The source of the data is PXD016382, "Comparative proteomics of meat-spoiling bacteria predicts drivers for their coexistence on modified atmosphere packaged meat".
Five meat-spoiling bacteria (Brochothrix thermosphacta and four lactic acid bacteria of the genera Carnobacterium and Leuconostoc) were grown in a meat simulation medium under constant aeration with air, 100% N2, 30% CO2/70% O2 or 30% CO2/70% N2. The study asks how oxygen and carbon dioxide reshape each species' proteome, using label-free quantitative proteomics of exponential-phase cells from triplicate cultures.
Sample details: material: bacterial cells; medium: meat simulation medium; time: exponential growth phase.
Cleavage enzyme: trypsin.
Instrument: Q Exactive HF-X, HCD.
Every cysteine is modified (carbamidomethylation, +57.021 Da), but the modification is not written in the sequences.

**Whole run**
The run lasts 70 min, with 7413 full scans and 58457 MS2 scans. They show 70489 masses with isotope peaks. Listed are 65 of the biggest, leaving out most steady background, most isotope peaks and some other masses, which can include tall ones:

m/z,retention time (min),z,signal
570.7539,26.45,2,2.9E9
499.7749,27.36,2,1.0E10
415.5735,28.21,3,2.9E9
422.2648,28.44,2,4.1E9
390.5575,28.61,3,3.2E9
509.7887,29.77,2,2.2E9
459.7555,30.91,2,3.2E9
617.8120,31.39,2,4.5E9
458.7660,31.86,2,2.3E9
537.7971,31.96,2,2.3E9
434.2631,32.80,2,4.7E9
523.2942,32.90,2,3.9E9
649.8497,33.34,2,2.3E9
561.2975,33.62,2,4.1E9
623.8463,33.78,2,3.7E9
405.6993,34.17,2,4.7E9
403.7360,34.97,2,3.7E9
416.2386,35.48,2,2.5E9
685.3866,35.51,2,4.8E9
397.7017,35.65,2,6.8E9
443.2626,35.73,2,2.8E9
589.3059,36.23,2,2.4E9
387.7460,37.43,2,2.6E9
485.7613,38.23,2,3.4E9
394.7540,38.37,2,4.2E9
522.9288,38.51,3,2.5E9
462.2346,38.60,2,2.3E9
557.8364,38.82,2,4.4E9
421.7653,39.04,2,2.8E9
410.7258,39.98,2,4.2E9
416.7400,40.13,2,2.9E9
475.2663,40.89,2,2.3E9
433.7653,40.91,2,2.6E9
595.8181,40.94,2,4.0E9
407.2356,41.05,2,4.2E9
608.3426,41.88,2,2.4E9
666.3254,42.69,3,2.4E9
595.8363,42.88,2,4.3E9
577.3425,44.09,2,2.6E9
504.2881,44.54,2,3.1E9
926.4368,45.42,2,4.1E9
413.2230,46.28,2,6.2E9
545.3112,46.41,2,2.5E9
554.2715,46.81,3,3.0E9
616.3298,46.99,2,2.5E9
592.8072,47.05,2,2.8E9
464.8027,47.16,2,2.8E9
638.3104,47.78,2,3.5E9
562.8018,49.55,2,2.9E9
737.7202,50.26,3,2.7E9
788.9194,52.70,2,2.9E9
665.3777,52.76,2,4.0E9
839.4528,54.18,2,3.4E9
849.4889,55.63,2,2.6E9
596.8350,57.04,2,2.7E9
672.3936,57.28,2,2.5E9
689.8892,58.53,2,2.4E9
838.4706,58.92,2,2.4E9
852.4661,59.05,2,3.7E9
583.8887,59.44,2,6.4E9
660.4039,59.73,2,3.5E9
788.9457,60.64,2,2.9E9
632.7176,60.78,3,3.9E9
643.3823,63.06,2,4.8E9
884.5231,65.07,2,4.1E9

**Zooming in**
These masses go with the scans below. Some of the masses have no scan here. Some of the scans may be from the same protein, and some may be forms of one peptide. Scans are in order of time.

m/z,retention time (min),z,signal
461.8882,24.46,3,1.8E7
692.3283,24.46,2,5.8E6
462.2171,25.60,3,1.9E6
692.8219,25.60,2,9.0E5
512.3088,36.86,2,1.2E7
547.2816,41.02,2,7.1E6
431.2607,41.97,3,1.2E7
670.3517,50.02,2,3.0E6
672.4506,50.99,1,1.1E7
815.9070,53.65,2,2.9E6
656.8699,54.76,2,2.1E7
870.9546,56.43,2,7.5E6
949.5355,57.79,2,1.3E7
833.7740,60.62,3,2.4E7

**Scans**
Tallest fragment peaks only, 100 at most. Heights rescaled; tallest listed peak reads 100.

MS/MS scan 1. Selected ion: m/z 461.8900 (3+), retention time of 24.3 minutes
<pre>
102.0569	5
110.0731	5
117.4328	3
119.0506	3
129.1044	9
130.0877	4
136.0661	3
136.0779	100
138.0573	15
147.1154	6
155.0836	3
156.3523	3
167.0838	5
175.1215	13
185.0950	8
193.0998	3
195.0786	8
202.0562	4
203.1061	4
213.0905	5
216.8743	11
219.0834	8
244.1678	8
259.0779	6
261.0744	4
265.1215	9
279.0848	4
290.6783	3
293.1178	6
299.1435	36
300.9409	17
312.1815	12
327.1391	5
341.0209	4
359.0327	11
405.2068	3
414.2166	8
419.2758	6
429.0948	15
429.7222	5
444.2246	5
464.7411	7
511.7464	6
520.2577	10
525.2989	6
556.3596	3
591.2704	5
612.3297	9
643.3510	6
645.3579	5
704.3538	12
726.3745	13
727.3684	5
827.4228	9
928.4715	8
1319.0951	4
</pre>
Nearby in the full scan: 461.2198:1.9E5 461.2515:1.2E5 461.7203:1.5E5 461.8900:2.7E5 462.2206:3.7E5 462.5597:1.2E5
Assignment: YYETTNSNVHR - 0.99
Identified fragments:
  136.0779 immonium Y
  299.1435 a2
  175.1215 y1
  726.3745 y6
  312.1815 y2
  520.2577 y9-H2O++
  612.3297 y5
  265.1215 internal YE-CO
  827.4228 y7
  928.4715 y8
  414.2166 y7++
  185.0950 internal TT-H2O
  464.7411 y8++
  293.1178 internal YE
  525.2989 y4
  327.1391 b2
  102.0569 immonium E
  110.0731 immonium H
  203.1061 internal TT
  405.2068 y7-H2O++

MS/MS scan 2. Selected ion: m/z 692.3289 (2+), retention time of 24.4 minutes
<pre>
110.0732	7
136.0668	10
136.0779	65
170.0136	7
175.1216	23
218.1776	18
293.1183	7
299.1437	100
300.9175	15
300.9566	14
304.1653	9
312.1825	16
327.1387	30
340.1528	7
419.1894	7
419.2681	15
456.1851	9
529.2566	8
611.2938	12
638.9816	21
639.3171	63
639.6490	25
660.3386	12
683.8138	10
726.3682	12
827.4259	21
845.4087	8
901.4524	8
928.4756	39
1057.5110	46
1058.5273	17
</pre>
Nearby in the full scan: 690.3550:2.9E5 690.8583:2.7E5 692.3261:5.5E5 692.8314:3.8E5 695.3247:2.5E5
Same neutral mass as scan 1, at another charge and at about the same time. The peaks in common include that scan's b2, y1, y2, y6, y7 and y8.
Assignment: YYETTNSNVHR - 0.99
Identified fragments:
  299.1437 a2
  136.0779 immonium Y
  1057.5110 y9
  928.4756 y8
  327.1387 b2
  175.1216 y1
  827.4259 y7
  312.1825 y2
  726.3682 y6
  683.8138 precursor-NH3++
  456.1851 b3
  529.2566 y9++
  293.1183 internal YE
  110.0732 immonium H

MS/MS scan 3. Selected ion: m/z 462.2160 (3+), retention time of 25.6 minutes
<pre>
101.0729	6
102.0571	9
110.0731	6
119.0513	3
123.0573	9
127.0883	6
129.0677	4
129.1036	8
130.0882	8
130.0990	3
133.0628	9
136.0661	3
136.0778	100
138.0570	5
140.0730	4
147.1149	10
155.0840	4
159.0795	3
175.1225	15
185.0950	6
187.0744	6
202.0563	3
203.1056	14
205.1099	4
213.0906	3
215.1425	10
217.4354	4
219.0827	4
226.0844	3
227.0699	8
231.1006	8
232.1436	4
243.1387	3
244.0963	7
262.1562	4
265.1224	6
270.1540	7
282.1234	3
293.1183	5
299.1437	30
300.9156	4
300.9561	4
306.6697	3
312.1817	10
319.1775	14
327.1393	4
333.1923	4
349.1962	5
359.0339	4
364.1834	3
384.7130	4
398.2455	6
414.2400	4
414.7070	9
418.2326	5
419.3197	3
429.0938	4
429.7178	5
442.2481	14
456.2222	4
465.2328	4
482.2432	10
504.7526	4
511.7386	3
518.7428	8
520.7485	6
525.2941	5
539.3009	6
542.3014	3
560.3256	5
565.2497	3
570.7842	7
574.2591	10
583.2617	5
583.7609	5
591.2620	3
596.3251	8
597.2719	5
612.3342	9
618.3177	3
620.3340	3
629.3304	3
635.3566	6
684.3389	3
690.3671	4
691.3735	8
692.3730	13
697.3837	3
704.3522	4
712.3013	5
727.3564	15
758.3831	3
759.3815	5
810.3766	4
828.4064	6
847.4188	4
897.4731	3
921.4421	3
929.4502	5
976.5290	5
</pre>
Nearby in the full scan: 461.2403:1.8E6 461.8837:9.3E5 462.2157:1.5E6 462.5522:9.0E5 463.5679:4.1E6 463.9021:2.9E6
Compared with scan 1, the neutral mass is about 0.98 Da heavier. The peaks in common include scan 1's b2, y1, y2, y4 and y5. Moved by the same mass, divided by the ion's charge: scan 1's y6 to 727.3564, y7 to 828.4064, y7++ to 414.7070, y8 to 929.4502, y8++ to 465.2328.
Assignment: YYETTN(deam)SNVHR - 0.95
Identified fragments:
  136.0778 immonium Y
  299.1437 a2
  727.3564 y6
  175.1225 y1
  312.1817 y2
  612.3342 y5
  102.0571 immonium E
  414.7070 y7++
  520.7485 y9-H2O++
  110.0731 immonium H
  828.4064 y7
  525.2941 y4
  929.4502 y8
  465.2328 y8++
  456.2222 y8-H2O++
  327.1393 b2
  364.1834 y6++
  306.6697 y5++

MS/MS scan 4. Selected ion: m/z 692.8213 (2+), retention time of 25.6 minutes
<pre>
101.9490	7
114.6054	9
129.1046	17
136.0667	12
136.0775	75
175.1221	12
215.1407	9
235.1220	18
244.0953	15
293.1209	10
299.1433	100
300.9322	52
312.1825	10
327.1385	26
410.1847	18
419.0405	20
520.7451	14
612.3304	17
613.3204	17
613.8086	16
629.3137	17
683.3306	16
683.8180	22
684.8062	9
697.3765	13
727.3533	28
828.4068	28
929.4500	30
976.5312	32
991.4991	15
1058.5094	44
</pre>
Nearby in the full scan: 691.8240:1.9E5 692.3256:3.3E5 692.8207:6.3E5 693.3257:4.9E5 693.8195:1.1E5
Same neutral mass as scan 3, in a different charge state and at about the same time. Recurring here: that scan's b2, y1, y2, y5, y6, y7 and y8.
Assignment: YYETTN(deam)SNVHR - 0.85; or YYETTNSN(deam)VHR - 0.10
The site of the modification is ambiguous.
Identified fragments for the first candidate:
  299.1433 a2
  136.0775 immonium Y
  1058.5094 y9
  929.4500 y8
  828.4068 y7
  727.3533 y6
  327.1385 b2
  683.8180 precursor-H2O++
  612.3304 y5
  520.7451 y9-H2O++
  175.1221 y1
  312.1825 y2

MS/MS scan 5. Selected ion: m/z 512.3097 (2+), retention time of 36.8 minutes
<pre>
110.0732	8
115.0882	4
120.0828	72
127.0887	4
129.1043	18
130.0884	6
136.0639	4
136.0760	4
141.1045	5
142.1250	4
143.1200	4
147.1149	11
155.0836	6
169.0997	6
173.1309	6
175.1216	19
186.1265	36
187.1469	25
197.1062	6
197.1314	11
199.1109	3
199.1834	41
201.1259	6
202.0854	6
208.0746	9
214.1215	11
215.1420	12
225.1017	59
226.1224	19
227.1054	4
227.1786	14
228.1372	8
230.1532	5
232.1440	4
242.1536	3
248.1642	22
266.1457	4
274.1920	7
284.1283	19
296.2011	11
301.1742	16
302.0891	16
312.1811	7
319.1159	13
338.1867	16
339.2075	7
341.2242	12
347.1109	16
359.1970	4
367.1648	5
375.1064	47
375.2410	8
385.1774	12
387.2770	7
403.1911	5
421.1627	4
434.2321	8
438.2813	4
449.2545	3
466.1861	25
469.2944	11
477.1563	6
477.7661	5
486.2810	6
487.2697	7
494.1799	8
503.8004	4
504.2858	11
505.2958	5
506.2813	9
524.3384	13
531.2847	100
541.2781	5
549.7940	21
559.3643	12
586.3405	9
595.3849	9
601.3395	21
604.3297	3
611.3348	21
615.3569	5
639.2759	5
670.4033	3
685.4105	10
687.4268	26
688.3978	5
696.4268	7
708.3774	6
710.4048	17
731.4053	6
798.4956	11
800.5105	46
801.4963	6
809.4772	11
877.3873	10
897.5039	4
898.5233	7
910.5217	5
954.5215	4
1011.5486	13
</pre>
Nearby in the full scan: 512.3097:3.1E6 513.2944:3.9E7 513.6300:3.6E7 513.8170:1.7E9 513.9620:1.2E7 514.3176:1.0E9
Assignment: ITVVGIEHR - 0.90
Identified fragments:
  187.1469 a2
  611.3348 y5
  175.1216 y1
  710.4048 y6
  215.1420 b2
  809.4772 y7
  296.2011 b3-H2O
  197.1314 b2-H2O
  110.0732 immonium H
  312.1811 y2
  910.5217 y8

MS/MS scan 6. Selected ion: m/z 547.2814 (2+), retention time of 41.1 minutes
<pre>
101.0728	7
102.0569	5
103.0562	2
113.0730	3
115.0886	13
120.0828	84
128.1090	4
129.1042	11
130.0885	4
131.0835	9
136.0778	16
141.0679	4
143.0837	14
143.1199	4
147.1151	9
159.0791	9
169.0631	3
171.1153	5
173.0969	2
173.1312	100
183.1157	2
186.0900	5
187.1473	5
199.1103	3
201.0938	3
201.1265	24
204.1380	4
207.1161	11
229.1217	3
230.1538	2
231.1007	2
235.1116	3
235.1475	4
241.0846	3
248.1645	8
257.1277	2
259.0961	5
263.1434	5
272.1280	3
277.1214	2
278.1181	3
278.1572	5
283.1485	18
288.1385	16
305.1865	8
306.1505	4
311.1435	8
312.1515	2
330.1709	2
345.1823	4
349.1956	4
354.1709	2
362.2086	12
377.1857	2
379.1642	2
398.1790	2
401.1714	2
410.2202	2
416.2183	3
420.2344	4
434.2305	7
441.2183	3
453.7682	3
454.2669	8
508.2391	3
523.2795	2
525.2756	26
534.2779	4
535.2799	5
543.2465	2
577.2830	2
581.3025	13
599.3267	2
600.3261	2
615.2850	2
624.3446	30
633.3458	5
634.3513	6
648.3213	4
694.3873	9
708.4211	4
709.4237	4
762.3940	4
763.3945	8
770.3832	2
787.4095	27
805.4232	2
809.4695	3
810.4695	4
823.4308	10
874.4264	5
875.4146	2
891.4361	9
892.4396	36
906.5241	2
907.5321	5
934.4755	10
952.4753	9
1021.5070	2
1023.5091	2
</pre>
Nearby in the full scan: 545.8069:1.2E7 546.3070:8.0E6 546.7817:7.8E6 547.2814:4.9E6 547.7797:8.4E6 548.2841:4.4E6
Assignment: ASFYVYNTK picked at isotope +1 - 0.99
Identified fragments:
  120.0828 immonium F
  624.3446 y5
  787.4095 y6
  525.2756 y4
  136.0778 immonium Y
  288.1385 b3-H2O
  362.2086 y3
  129.1042 y1-H2O
  934.4755 y7
  131.0835 a2
  147.1151 y1
  159.0791 b2
  248.1645 y2
  263.1434 y4++
  278.1572 a3
  141.0679 b2-H2O
  130.0885 y1-NH3
  306.1505 b3
  345.1823 y3-NH3
  379.1642 internal YNT
  1021.5070 y8
  398.1790 internal SFY
  770.3832 y6-NH3
  230.1538 y2-H2O
  377.1857 internal VYN

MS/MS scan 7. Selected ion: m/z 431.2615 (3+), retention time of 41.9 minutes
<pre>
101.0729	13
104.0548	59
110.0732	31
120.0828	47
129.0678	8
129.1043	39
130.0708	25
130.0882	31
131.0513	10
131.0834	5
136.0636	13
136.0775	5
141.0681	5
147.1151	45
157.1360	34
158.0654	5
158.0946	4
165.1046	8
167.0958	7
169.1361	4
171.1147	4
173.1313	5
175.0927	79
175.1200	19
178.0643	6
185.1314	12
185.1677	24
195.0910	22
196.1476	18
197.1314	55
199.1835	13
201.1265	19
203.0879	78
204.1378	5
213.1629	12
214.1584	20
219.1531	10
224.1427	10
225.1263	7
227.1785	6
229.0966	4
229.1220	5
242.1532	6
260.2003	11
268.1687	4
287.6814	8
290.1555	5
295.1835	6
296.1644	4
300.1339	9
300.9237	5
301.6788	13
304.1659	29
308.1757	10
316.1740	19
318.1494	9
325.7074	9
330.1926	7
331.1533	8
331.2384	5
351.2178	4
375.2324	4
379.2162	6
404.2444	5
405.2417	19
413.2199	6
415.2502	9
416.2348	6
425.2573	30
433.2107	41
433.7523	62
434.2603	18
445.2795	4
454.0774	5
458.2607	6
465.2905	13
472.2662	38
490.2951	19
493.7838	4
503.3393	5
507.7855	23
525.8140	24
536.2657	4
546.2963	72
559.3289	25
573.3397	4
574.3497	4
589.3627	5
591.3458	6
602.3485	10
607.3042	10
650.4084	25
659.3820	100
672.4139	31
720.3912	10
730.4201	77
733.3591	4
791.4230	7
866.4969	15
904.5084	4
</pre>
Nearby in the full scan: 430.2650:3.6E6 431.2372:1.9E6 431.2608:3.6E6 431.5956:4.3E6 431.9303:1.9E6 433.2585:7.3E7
Assignment: QLAIGHINNALK - 0.99
Identified fragments:
  433.7523 y8++
  147.1151 y1
  129.1043 y1-H2O
  472.2662 b9-H2O++
  130.0882 y1-NH3
  672.4139 y6
  110.0732 immonium H
  425.2573 precursor-H2O+++
  559.3289 y5
  525.8140 y10++
  507.7855 b10-H2O++
  214.1584 a2
  405.2417 y7++
  490.2951 y9++
  866.4969 y8
  465.2905 b5-H2O
  101.0729 a1
  301.6788 b6-H2O++
  260.2003 y2
  308.1757 internal IGH
  224.1427 b2-H2O
  602.3485 b6-H2O
  300.1339 internal NNA
  225.1263 b2-NH3
  413.2199 internal INNA
  242.1532 b2
  295.1835 b3-H2O
  379.2162 internal AIGH
  331.2384 y3
  445.2795 y4
  296.1644 b3-NH3

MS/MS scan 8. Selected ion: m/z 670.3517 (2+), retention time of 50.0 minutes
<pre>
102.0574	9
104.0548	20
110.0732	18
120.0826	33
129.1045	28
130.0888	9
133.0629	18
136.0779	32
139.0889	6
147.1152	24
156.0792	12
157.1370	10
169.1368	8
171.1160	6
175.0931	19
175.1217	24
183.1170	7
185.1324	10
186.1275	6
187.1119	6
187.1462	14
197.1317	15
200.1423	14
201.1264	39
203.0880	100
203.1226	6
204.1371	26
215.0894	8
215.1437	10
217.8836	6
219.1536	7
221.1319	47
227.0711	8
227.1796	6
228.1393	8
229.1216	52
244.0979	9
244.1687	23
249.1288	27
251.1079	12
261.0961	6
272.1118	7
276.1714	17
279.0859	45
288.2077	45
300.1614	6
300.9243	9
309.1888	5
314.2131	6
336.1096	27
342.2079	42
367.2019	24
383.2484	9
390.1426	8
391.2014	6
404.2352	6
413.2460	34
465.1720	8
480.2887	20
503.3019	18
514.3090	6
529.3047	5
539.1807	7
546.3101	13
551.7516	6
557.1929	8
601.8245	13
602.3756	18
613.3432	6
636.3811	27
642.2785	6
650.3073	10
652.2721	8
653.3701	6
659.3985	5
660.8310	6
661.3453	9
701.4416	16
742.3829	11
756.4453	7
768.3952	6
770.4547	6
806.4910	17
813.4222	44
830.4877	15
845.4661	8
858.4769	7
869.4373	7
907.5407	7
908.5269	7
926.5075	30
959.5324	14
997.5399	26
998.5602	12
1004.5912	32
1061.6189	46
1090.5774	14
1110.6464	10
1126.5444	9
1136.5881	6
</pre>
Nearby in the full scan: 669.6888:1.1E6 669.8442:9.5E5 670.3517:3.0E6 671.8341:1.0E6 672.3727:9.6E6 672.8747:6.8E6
Assignment: MM(ox)GPTGIGVLYGK - 0.60; or M(ox)MGPTGIGVLYGK - 0.40
The site of the modification is ambiguous.
Identified fragments for the first candidate:
  1061.6189 y11
  279.0859 b2
  136.0779 immonium Y
  1004.5912 y10
  129.1045 y1-H2O
  636.3811 y6
  336.1096 b3
  204.1371 y2
  147.1152 y1
  367.2019 y3
  104.0548 immonium M
  480.2887 y4
  806.4910 y8
  130.0888 y1-NH3
  661.3453 precursor-H2O++
  228.1393 internal GIG
  215.0894 b2-CH4SO
  272.1118 b3-CH4SO
  907.5407 y9
  186.1275 y2-H2O
  187.1119 y2-NH3
Likely co-fragmented peptide: TFMEEVVVQTR/2 at m/z 669.85, with y1 175.1217, b2 249.1288, y2 276.1714, y4 503.3019, y5 602.3756, y6 701.4416, y7 830.4877, y8 959.5324, y9 1090.5774

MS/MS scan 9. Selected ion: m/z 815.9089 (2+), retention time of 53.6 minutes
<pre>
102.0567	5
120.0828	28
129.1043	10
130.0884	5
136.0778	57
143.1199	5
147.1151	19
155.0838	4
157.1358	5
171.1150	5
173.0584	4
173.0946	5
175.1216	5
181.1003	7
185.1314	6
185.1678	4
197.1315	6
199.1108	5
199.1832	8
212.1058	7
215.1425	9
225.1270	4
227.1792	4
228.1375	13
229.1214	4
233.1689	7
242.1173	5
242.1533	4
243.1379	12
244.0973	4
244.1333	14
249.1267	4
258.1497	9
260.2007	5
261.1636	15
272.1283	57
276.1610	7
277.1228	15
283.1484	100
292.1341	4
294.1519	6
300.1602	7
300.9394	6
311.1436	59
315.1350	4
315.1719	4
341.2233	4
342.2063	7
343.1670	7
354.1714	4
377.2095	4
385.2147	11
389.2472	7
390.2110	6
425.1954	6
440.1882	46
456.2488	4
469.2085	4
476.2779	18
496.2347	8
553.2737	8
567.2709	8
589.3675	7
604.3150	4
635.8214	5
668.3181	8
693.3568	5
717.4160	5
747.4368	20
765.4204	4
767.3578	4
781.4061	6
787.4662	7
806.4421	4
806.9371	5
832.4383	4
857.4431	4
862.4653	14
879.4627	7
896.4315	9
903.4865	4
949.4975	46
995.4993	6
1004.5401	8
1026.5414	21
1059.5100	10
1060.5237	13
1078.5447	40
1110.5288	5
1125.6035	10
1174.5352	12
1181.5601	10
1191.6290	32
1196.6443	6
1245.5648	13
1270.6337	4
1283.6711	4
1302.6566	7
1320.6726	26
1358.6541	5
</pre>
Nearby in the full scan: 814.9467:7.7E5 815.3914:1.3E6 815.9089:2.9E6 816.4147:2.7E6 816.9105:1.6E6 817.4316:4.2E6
Assignment: YFELESDGTLSLEK - 0.99
Identified fragments:
  283.1484 a2
  311.1436 b2
  136.0778 immonium Y
  440.1882 b3
  949.4975 y9
  1078.5447 y10
  1191.6290 y11
  120.0828 immonium F
  1320.6726 y12
  747.4368 y7
  147.1151 y1
  476.2779 y4
  277.1228 internal FE
  862.4653 y8
  1060.5237 y10-H2O
  243.1379 internal EL
  129.1043 y1-H2O
  215.1425 internal TL
  258.1497 y2-H2O
  553.2737 b4
  276.1610 y2
  1302.6566 y12-H2O
  389.2472 y3
  589.3675 y5
  390.2110 internal FEL
  197.1315 internal TL-H2O
  130.0884 y1-NH3
  102.0567 immonium E
  225.1270 internal EL-H2O
  249.1267 internal FE-CO
Likely co-fragmented peptide: DGVIADYDITAAMM(ox)K/2 at m/z 815.39, with b2 173.0584, b3 272.1283, y2 294.1519, b4 385.2147, y3 425.1954, b5 456.2488, y4 496.2347, y5 567.2709, y6 668.3181, y7 781.4061, y8 896.4315, y10 1174.5352, y11 1245.5648, y12 1358.6541

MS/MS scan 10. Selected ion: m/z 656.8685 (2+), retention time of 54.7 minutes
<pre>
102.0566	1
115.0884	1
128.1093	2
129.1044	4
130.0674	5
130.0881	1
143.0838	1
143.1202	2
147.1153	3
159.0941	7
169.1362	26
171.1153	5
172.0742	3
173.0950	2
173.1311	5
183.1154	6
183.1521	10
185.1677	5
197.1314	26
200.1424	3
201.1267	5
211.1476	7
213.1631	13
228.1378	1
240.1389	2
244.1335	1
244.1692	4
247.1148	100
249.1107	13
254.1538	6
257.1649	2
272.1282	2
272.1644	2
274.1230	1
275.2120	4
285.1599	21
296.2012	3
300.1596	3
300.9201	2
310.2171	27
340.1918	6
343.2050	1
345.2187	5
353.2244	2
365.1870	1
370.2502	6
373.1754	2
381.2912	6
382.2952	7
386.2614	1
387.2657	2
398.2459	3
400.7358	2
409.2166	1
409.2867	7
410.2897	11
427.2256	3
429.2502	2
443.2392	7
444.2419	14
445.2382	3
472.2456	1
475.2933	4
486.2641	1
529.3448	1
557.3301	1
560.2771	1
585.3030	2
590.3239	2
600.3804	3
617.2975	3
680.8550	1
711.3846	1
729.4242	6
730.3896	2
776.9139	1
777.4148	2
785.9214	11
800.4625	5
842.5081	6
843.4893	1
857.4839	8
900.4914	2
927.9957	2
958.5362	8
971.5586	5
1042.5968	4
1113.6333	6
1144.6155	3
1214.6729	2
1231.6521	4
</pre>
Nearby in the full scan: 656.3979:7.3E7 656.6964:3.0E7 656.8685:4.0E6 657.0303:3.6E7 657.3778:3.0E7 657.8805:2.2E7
Assignment: unknown

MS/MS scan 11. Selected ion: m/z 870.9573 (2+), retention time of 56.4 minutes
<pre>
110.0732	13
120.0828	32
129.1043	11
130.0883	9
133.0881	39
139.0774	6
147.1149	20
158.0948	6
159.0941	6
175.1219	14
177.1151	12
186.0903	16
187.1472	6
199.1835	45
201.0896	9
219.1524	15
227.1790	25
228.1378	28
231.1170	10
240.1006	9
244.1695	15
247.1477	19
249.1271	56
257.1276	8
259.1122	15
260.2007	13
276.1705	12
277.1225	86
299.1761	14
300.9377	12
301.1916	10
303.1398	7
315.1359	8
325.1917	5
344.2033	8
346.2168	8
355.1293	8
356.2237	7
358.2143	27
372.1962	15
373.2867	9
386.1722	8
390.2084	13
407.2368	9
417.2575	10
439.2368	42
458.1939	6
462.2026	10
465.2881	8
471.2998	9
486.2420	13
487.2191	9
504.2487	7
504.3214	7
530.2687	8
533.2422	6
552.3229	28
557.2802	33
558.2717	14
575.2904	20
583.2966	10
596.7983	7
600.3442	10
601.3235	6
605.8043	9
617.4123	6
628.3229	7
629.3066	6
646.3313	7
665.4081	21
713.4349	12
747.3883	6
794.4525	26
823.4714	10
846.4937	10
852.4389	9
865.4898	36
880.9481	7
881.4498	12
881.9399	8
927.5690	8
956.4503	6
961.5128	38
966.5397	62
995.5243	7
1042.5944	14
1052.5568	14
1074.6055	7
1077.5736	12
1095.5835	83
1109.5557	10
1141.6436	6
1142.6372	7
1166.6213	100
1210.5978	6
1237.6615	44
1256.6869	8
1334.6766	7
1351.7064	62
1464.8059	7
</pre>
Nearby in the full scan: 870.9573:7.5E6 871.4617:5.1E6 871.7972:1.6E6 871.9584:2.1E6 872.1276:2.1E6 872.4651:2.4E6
Assignment: EFINAAETAEIIYTR - 0.99
Identified fragments:
  1166.6213 y10
  277.1225 b2
  1095.5835 y9
  966.5397 y8
  1351.7064 y12
  249.1271 a2
  199.1835 internal II-CO
  1237.6615 y11
  439.2368 y3
  865.4898 y7
  557.2802 b5-H2O
  120.0828 immonium F
  228.1378 internal IN
  552.3229 y4
  794.4525 y6
  227.1790 internal II
  665.4081 y5
  575.2904 b5
  186.0903 internal NA
  372.1962 b3-H2O
  259.1122 b2-H2O
  299.1761 internal INA
  175.1219 y1
  486.2420 b4-H2O
  390.2084 b3
  276.1705 y2
  1077.5736 y9-H2O
  201.0896 internal AE
  257.1276 internal NAA
  386.1722 internal NAAE
  1334.6766 y12-NH3
  628.3229 b6-H2O
  356.2237 internal EII
  646.3313 b6
  504.2487 b4
  158.0948 y1-NH3
  629.3066 b6-NH3

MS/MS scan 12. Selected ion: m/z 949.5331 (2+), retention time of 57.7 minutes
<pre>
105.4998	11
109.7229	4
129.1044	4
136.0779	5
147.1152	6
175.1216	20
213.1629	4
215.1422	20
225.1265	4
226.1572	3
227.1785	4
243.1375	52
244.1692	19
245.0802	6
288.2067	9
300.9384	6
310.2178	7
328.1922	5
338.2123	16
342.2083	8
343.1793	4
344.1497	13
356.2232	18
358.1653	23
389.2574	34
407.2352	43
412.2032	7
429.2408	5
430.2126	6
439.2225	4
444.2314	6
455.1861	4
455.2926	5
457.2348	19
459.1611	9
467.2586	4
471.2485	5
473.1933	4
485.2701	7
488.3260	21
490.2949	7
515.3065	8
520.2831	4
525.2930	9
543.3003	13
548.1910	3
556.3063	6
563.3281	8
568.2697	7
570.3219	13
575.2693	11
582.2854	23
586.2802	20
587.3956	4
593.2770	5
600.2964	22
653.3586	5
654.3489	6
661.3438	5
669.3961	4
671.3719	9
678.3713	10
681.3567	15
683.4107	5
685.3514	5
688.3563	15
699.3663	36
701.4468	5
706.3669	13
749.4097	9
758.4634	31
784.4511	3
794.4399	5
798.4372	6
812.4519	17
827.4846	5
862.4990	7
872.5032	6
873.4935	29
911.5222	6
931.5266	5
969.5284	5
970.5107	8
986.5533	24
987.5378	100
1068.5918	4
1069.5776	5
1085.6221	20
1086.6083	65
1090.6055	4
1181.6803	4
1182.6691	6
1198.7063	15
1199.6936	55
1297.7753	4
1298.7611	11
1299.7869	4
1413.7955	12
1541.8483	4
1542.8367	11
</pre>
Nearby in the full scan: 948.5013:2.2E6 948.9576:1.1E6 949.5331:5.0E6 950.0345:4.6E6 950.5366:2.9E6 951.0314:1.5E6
Assignment: ELIEDVLVNN(deam)GNVVTIR - 0.98
Identified fragments:
  987.5378 y9
  1086.6083 y10
  1199.6936 y11
  243.1375 b2
  699.3663 b6
  389.2574 y3
  758.4634 y7
  873.4935 y8
  582.2854 b5-H2O
  358.1653 internal IED
  600.2964 b5
  488.3260 y4
  215.1422 a2
  175.1216 y1
  457.2348 internal IEDV
  356.2232 b3
  812.4519 b7
  338.2123 b3-H2O
  681.3567 b6-H2O
  344.1497 internal EDV
  1413.7955 y13
  1298.7611 y12
  1542.8367 y14
  671.3719 a6
  288.2067 y2
  970.5107 y9-NH3
  485.2701 b4
  1182.6691 y11-NH3
  911.5222 b8
  245.0802 internal ED
  794.4399 b7-H2O
  701.4468 y6
  1069.5776 y10-NH3
  471.2485 internal LIED
  969.5284 y9-H2O
  328.1922 internal DVL
  467.2586 b4-H2O
  587.3956 y5
  213.1629 internal VL
  227.1785 internal LI
  225.1265 b2-H2O
  1068.5918 y10-H2O
  1181.6803 y11-H2O

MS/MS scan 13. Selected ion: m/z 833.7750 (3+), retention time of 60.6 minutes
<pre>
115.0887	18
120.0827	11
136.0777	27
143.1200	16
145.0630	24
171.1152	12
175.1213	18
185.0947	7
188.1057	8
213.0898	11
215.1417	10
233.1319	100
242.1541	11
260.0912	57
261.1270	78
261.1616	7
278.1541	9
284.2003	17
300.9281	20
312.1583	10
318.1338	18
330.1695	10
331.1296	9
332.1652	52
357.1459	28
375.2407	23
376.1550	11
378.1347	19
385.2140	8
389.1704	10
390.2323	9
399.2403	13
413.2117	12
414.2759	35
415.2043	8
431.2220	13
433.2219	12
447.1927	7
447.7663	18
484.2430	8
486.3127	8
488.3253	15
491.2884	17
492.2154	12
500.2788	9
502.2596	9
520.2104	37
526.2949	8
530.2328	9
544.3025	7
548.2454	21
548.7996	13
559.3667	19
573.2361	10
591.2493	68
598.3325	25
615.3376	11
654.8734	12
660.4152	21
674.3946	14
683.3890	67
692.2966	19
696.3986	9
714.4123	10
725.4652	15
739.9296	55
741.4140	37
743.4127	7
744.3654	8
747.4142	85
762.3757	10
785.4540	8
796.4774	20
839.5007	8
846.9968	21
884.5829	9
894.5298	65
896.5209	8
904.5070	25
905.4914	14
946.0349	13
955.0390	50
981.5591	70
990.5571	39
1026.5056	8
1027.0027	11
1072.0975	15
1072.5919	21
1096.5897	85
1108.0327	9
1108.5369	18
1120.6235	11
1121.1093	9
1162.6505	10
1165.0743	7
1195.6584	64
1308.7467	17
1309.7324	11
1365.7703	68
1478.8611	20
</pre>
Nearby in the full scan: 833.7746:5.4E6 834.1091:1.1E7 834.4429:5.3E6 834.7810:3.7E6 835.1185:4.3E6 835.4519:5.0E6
Assignment: SGDPYATDTLLGLVDSPHTALSLR - 0.99
Identified fragments:
  233.1319 internal PY-CO
  1096.5897 y10
  747.4142 y21+++
  261.1270 internal PY
  981.5591 y9
  1365.7703 y13
  591.2493 b6
  683.3890 y13++
  894.5298 y8
  1195.6584 y11
  260.0912 b3
  739.9296 y14++
  332.1652 internal PYA
  955.0390 y18++
  990.5571 y19++
  520.2104 b5
  357.1459 b4
  136.0777 immonium Y
  598.3325 y11++
  904.5070 y17++
  145.0630 b2
  375.2407 y3
  1072.5919 y20++ iso1
  548.2454 internal PYATD
  660.4152 y6
  846.9968 y16++
  796.4774 y15++
  1478.8611 y14
  692.2966 b7
  559.3667 y5
  447.7663 y8++
  175.1213 y1
  318.1338 internal TDT
  284.2003 internal LLG
  1308.7467 y12
  491.2884 y9++
  143.1200 internal LG-CO
  1072.0975 y20++
  488.3253 y4
  548.7996 y10++
  431.2220 internal TDTL
  946.0349 y18-H2O++
  399.2403 y7++
  492.2154 a5
  654.8734 y12++
  171.1152 internal LG
  213.0898 internal DP
  376.1550 internal DPY
  1120.6235 y21++
  312.1583 internal DTL-H2O
  573.2361 b6-H2O
  215.1417 internal TL
  330.1695 internal DTL
  389.1704 internal ATDT
  390.2323 y7-H2O++
  385.2140 internal GLVD
  185.0947 internal SP
  447.1927 internal DPYA

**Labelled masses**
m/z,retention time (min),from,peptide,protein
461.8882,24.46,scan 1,YYETTNSNVHR,sufS
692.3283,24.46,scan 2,YYETTNSNVHR,sufS
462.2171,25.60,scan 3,YYETTN(deam)SNVHR,sufS
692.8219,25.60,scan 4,YYETTN(deam)SNVHR (site uncertain),sufS
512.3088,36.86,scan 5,ITVVGIEHR,Aspartokinase (A0A1D2LWU8)
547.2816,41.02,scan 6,ASFYVYNTK picked at isotope +1,sufS
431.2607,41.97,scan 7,QLAIGHINNALK,Aspartokinase (A0A1D2LWU8)
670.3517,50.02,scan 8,MM(ox)GPTGIGVLYGK (site uncertain),sufS
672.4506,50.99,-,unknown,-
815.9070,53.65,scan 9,YFELESDGTLSLEK,sufS
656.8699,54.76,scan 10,unknown,-
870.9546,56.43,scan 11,EFINAAETAEIIYTR,sufS
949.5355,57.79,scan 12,ELIEDVLVNN(deam)GNVVTIR,Aspartokinase (A0A1D2LWU8)
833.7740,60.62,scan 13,SGDPYATDTLLGLVDSPHTALSLR,Aspartokinase (A0A1D2LWU8)

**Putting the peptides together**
- Scans 1, 2, 3, 4, 6, 8, 9 and 11: 5 peptides of Cysteine desulfurase (sufS, A0A1D2JWC2). These scans cover residues 44-54, 76-90, 141-154, 225-237 and 380-388 of its 410 residues.
- Scans 5, 7, 12 and 13: 4 peptides of Aspartokinase (CNY62_12435, A0A1D2LWU8). These scans cover residues 20-31, 46-69, 320-336 and 342-350 of its 404 residues.